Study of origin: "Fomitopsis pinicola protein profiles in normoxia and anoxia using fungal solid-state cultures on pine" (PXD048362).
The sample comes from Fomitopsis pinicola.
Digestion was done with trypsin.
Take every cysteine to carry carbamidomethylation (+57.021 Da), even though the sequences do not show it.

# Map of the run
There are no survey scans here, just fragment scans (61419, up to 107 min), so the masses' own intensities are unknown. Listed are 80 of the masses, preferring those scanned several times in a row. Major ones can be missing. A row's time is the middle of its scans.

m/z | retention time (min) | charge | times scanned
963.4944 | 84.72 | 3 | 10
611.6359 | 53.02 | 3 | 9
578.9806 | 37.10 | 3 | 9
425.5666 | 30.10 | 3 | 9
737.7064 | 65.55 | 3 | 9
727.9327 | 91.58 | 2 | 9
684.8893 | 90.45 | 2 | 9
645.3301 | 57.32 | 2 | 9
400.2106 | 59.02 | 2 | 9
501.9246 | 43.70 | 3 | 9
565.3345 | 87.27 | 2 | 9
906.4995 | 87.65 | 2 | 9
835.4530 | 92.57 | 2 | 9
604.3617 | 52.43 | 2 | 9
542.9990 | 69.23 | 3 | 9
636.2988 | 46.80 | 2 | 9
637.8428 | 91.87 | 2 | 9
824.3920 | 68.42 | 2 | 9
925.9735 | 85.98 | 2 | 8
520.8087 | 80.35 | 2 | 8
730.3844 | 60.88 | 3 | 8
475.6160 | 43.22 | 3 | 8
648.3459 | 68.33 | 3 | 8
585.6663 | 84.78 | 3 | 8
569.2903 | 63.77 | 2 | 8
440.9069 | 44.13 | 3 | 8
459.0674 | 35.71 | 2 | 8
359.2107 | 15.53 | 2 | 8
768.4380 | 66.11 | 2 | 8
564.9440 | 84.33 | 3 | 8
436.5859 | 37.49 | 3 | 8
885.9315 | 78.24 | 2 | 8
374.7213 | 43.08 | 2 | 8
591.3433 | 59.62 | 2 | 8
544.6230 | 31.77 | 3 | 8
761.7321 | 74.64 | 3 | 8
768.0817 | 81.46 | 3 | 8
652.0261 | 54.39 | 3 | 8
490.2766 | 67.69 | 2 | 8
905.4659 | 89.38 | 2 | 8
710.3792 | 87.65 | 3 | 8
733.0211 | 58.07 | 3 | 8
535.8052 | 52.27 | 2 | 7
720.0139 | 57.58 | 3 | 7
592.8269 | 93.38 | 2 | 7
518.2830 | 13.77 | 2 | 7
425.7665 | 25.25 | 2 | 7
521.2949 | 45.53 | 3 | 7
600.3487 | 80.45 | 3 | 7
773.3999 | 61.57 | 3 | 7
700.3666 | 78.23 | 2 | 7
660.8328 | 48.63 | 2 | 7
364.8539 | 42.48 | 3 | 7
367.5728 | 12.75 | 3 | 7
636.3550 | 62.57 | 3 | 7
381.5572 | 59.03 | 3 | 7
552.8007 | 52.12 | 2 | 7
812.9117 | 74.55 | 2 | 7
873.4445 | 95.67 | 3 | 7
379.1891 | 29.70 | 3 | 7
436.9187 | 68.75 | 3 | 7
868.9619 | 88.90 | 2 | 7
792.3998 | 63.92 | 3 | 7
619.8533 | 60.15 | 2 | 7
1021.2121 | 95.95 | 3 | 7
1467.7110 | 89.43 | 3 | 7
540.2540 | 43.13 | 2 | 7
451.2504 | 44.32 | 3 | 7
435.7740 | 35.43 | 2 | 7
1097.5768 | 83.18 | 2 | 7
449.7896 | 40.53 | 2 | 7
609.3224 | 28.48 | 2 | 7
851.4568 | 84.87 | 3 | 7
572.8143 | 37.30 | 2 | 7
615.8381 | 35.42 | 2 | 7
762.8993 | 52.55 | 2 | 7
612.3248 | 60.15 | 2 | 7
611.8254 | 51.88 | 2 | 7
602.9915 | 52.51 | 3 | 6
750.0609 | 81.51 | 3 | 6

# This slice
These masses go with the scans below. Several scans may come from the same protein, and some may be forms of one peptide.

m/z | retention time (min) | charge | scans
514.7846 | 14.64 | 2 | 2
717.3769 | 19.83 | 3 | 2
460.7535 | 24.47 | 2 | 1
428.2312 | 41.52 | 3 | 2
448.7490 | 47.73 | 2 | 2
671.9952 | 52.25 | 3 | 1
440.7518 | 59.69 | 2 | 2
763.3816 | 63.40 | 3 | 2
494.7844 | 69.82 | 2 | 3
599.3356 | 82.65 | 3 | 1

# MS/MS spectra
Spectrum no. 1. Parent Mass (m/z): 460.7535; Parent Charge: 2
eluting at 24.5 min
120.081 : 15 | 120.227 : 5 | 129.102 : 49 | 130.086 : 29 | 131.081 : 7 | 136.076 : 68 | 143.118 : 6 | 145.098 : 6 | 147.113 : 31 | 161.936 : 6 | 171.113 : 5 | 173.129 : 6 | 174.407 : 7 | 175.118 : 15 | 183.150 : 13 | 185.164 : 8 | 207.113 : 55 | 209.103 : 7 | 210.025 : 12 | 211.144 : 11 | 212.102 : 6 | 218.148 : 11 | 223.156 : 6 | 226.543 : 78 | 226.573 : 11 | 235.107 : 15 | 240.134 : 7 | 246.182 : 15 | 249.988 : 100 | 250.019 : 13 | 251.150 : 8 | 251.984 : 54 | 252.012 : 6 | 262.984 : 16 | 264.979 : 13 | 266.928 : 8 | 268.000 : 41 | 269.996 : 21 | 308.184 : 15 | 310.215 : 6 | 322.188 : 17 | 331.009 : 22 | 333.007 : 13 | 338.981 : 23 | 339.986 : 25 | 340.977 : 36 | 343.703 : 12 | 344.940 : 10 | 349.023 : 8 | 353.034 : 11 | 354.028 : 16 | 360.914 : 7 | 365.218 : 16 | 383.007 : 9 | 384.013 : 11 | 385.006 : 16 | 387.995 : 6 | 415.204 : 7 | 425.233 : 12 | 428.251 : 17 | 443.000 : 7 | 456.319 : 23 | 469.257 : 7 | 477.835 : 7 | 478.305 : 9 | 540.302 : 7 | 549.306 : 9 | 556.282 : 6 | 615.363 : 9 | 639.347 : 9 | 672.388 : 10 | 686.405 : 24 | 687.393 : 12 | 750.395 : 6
Putative peptide: AYAHLFAK
Confidence in the match: 99%
From: Ketoreductase domain-containing protein (FOMPIDRAFT_67625, S8G615, Fomitopsis schrenkii)
Labelled peaks: 147.113 = y1 +K | 218.148 = y2 +A | 365.218 = y3 +F | 478.305 = y4 +L | 615.363 = y5 +H | 308.184 = y5^2 | 686.405 = y6 +A | 343.703 = y6^2 | 425.233 = y7^2 +Y | 235.107 = b2 +AY | 556.282 = b5 +AHL | 129.102 = y1-18 | 130.086 = y1-17 | 207.113 = a2 | 322.188 = int AHL | 469.257 = int AHLF | 120.081 = imm. F | 136.076 = imm. Y

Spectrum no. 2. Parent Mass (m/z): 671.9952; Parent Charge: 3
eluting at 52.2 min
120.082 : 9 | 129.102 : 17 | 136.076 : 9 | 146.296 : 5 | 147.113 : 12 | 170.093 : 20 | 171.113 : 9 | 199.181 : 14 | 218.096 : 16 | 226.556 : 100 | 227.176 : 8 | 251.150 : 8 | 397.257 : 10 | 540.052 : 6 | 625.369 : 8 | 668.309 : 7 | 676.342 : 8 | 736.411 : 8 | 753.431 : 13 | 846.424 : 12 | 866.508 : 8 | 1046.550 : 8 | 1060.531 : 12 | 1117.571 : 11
Putative peptide: NMTDKEWDQIQEVHLK
Confidence in the match: 90%
From: Ketoreductase domain-containing protein (FOMPIDRAFT_67625, S8G615, Fomitopsis schrenkii)
Labelled peaks: 147.113 = y1 +K | 397.257 = y3 +HL | 625.369 = y5 +EV | 753.431 = y6 +Q | 866.508 = y7 +I | 129.102 = y1-18 | 736.411 = y6-17 | 218.096 = a2

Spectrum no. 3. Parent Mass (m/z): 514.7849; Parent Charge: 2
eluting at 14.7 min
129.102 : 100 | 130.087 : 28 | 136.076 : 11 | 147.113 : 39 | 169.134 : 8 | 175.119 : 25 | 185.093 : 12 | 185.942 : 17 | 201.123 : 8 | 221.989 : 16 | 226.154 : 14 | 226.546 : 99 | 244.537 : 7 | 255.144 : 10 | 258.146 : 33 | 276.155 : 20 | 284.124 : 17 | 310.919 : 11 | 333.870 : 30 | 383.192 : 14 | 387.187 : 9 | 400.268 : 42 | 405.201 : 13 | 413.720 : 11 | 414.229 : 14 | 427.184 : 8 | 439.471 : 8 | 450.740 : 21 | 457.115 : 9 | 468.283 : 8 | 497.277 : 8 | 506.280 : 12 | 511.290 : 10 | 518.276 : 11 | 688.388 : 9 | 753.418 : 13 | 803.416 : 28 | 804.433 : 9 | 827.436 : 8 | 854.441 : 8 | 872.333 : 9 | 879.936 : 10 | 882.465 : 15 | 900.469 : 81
Putative peptide: KPDAVLEEK
Confidence in the match: 99%
From: Ketoreductase domain-containing protein (FOMPIDRAFT_67625, S8G615, Fomitopsis schrenkii)
Labelled peaks: 147.113 = y1 +K | 276.155 = y2 +E | 405.201 = y3 +E | 518.276 = y4 +L | 688.388 = y6 +AV | 803.416 = y7 +D | 900.469 = y8 +P | 450.740 = y8^2 | 226.154 = b2 +KP | 511.290 = b5 +DAV | 753.418 = b7 +LE | 882.465 = b8 +E | 129.102 = y1-18 | 130.087 = y1-17 | 258.146 = y2-18 | 387.187 = y3-18 | 506.280 = p-17^2 | 284.124 = int PDA | 383.192 = int PDAV

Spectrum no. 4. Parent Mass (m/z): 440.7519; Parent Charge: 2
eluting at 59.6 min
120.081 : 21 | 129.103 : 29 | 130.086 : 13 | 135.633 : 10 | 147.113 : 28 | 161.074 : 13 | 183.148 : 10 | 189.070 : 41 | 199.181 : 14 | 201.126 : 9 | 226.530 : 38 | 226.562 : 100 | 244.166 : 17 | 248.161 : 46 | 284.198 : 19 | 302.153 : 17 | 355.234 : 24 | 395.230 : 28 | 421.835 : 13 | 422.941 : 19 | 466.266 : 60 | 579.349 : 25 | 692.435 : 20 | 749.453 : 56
Putative peptide: MGLIAFTK
Confidence in the match: 99%
From: Ketoreductase domain-containing protein (FOMPIDRAFT_67625, S8G615, Fomitopsis schrenkii)
Labelled peaks: 147.113 = y1 +K | 248.161 = y2 +T | 395.230 = y3 +F | 466.266 = y4 +A | 579.349 = y5 +I | 692.435 = y6 +L | 749.453 = y7 +G | 189.070 = b2 +MG | 302.153 = b3 +L | 129.103 = y1-18 | 130.086 = y1-17 | 161.074 = a2 | 284.198 = int GLI | 355.234 = int GLIA | 120.081 = imm. F

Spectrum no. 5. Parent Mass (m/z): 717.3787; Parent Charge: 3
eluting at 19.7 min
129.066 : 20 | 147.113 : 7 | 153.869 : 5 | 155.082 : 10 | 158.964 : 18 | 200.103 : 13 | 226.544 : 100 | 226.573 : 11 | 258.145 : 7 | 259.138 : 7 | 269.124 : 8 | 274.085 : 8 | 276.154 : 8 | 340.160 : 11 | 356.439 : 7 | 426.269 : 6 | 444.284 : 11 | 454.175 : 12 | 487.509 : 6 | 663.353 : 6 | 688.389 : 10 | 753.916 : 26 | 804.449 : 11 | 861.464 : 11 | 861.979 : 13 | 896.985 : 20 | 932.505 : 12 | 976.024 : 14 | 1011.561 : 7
Relative to scan 3, the neutral mass is about 1121.56 Da heavier. Recurring here: that scan's y1, y2 and y6.
Putative peptide: GAASAANTPPQRKPDAVLEEK
Confidence in the match: 99%
From: Ketoreductase domain-containing protein (FOMPIDRAFT_67625, S8G615, Fomitopsis schrenkii)
Labelled peaks: 147.113 = y1 +K | 276.154 = y2 +E | 688.389 = y6 | 753.916 = y13^2 | 804.449 = y14^2 +T | 861.464 = y15^2 +N | 896.985 = y16^2 +A | 932.505 = y17^2 +A | 976.024 = y18^2 +S | 129.066 = b2 +GA | 200.103 = b3 +A | 258.145 = y2-18 | 269.124 = b4-18 | 340.160 = b5-18

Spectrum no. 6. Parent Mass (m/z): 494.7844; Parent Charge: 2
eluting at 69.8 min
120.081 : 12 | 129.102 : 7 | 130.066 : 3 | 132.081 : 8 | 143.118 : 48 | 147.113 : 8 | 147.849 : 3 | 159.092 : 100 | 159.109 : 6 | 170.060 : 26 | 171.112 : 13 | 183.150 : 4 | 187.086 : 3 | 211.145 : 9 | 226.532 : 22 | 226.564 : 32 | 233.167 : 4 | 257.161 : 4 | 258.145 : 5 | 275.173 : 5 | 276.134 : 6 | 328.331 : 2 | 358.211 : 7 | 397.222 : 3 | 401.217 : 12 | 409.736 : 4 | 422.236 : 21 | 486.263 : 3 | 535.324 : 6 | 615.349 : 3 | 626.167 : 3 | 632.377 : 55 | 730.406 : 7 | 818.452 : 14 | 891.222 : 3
Putative peptide: AVWPIFQK
Confidence in the match: 99%
From: Ketoreductase domain-containing protein (FOMPIDRAFT_67625, S8G615, Fomitopsis schrenkii)
Labelled peaks: 147.113 = y1 +K | 275.173 = y2 +Q | 422.236 = y3 +F | 535.324 = y4 +I | 632.377 = y5 +P | 818.452 = y6 +W | 409.736 = y6^2 | 171.112 = b2 +AV | 129.102 = y1-18 | 257.161 = y2-18 | 258.145 = y2-17 | 615.349 = y5-17 | 401.217 = y6-17^2 | 143.118 = a2 | 486.263 = p-17^2 | 183.150 = int PI-28 | 211.145 = int PI | 276.134 = int FQ | 358.211 = int PIF | 397.222 = int WPI | 120.081 = imm. F | 159.092 = imm. W

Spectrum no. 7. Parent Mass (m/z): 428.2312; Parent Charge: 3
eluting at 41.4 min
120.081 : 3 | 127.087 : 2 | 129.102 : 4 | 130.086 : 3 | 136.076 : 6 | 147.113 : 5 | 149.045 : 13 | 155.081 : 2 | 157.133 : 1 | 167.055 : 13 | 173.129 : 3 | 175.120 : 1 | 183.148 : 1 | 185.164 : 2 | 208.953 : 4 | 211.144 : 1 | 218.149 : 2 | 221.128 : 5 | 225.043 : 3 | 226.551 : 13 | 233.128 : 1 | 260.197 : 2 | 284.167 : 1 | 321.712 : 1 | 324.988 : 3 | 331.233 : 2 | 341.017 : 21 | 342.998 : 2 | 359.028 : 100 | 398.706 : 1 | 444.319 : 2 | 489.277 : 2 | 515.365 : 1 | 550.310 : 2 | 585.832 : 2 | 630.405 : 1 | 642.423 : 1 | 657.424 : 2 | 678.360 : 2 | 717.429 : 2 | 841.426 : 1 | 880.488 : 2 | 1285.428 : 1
Putative peptide: TFGPYSDIKVR
Confidence in the match: 90%
From: Ketoreductase domain-containing protein (FOMPIDRAFT_67625, S8G615, Fomitopsis schrenkii)
Labelled peaks: 175.120 = y1 +R | 515.365 = y4 +IKV | 630.405 = y5 +D | 717.429 = y6 +S | 880.488 = y7 +Y | 489.277 = y8^2 +P | 221.128 = a2 | 120.081 = imm. F | 136.076 = imm. Y
Likely interfering peptide: LLHGEQYLAIK (3+), giving 147.113 = y1 | 260.197 = y2 | 331.233 = y3 | 444.319 = y4 | 678.360 = b6 | 841.426 = b7

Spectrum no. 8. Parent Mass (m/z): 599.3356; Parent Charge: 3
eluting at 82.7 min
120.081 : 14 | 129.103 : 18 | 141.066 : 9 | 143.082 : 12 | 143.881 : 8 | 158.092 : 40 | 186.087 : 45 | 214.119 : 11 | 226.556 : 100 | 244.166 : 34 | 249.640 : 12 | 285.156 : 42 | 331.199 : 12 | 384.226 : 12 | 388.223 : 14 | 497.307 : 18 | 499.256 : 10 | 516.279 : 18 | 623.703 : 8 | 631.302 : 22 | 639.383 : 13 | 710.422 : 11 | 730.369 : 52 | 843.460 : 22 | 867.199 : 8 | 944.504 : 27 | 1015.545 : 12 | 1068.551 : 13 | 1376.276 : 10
Putative peptide: NAVVLAAAAATLVDQGSPK
Confidence in the match: 99%
From: Ketoreductase domain-containing protein (FOMPIDRAFT_67625, S8G615, Fomitopsis schrenkii)
Labelled peaks: 244.166 = y2 +PK | 331.199 = y3 +S | 388.223 = y4 +G | 516.279 = y5 +Q | 631.302 = y6 +D | 730.369 = y7 +V | 843.460 = y8 +L | 944.504 = y9 +T | 1015.545 = y10 +A | 186.087 = b2 +NA | 285.156 = b3 +V | 384.226 = b4 +V | 497.307 = b5 +L | 639.383 = b7 +AA | 710.422 = b8 +A | 129.103 = y1-18 | 499.256 = y5-17 | 249.640 = y5-18^2 | 158.092 = a2 | 143.082 = int AA | 214.119 = int AAA

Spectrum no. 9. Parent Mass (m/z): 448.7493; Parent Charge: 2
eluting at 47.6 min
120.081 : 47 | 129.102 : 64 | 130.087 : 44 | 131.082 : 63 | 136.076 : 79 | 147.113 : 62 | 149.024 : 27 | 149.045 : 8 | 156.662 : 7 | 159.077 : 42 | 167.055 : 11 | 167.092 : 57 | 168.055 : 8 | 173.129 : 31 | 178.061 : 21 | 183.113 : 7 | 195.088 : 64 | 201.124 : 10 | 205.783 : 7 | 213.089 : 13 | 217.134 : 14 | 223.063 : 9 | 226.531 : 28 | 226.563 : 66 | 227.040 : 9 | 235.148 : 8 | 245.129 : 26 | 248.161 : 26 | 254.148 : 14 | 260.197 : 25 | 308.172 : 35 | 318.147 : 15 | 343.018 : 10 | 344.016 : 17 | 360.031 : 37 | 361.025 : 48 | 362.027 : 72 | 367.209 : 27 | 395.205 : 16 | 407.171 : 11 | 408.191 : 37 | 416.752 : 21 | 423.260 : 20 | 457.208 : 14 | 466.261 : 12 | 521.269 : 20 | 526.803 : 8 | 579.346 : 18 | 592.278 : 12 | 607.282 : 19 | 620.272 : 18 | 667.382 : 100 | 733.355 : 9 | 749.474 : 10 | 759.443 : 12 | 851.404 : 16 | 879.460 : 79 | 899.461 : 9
Compared with scan 4, this peptide measures about 15.99 Da heavier. Recurring here: scan 4's y1, y2, y4 and y5. Moved by the same mass: that scan's b3 to 318.147.
Putative peptide: M[Oxidation]GLIAFTK
Confidence in the match: 90%
From: Ketoreductase domain-containing protein (FOMPIDRAFT_67625, S8G615, Fomitopsis schrenkii)
Labelled peaks: 147.113 = y1 +K | 248.161 = y2 +T | 466.261 = y4 +AF | 579.346 = y5 +I | 318.147 = b3 +M[Oxidation]GL | 129.102 = y1-18 | 130.087 = y1-17 | 254.148 = b3-64 | 120.081 = imm. F

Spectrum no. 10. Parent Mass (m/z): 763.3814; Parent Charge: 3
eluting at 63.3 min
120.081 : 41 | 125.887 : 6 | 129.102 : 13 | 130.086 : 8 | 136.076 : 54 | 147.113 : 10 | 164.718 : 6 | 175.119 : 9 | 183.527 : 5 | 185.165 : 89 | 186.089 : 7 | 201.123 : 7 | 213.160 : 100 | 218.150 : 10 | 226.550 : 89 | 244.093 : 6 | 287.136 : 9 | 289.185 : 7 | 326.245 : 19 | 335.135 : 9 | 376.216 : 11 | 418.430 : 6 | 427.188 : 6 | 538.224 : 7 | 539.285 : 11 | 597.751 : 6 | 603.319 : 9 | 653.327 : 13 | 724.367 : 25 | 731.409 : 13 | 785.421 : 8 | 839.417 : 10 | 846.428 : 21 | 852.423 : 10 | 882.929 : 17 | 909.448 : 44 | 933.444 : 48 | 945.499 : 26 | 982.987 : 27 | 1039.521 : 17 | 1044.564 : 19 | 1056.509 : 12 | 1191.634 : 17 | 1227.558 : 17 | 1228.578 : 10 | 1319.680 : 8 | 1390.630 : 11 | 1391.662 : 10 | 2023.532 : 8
Putative peptide: IVNTASAAGIYGNFGQANYSAAK
Confidence in the match: 99%
From: Ketoreductase domain-containing protein (FOMPIDRAFT_67625, S8G615, Fomitopsis schrenkii)
Labelled peaks: 147.113 = y1 +K | 218.150 = y2 +A | 289.185 = y3 +A | 376.216 = y4 +S | 539.285 = y5 +Y | 653.327 = y6 +N | 724.367 = y7 +A | 852.423 = y8 +Q | 909.448 = y9 +G | 1056.509 = y10 +F | 1227.558 = y12 +GN | 1390.630 = y13 +Y | 213.160 = b2 +IV | 785.421 = b9 | 129.102 = y1-18 | 130.086 = y1-17 | 201.123 = y2-17 | 185.165 = a2 | 186.089 = int GQ | 287.136 = int NTA | 335.135 = int YGN | 120.081 = imm. F | 136.076 = imm. Y
Likely interfering peptide: VLLVTSDNEQFVVDKEVAER (3+), giving 175.119 = y1 | 326.245 = b3 | 731.409 = y6 | 846.428 = y7 | 945.499 = y8 | 1044.564 = y9 | 1191.634 = y10

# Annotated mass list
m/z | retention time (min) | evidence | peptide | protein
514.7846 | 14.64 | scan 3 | KPDAVLEEK | Ketoreductase domain-containing protein (S8G615)
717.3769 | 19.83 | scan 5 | GAASAANTPPQRKPDAVLEEK | Ketoreductase domain-containing protein (S8G615)
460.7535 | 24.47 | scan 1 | AYAHLFAK | Ketoreductase domain-containing protein (S8G615)
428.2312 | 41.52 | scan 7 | TFGPYSDIKVR | Ketoreductase domain-containing protein (S8G615)
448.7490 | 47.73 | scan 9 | M[Oxidation]GLIAFTK | Ketoreductase domain-containing protein (S8G615)
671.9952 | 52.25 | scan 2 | NMTDKEWDQIQEVHLK | Ketoreductase domain-containing protein (S8G615)
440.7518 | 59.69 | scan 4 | MGLIAFTK | Ketoreductase domain-containing protein (S8G615)
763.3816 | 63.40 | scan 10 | IVNTASAAGIYGNFGQANYSAAK | Ketoreductase domain-containing protein (S8G615)
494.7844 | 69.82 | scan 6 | AVWPIFQK | Ketoreductase domain-containing protein (S8G615)
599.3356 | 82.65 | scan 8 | NAVVLAAAAATLVDQGSPK | Ketoreductase domain-containing protein (S8G615)

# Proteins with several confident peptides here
- Scans 1, 2, 3, 4, 5, 6, 7, 8, 9 and 10: 9 peptides of Ketoreductase domain-containing protein (FOMPIDRAFT_67625, S8G615, Fomitopsis schrenkii). These scans cover residues 100-115, 136-166, 291-298, 391-398, 736-756, 807-817 and 849-867 of its 870 residues.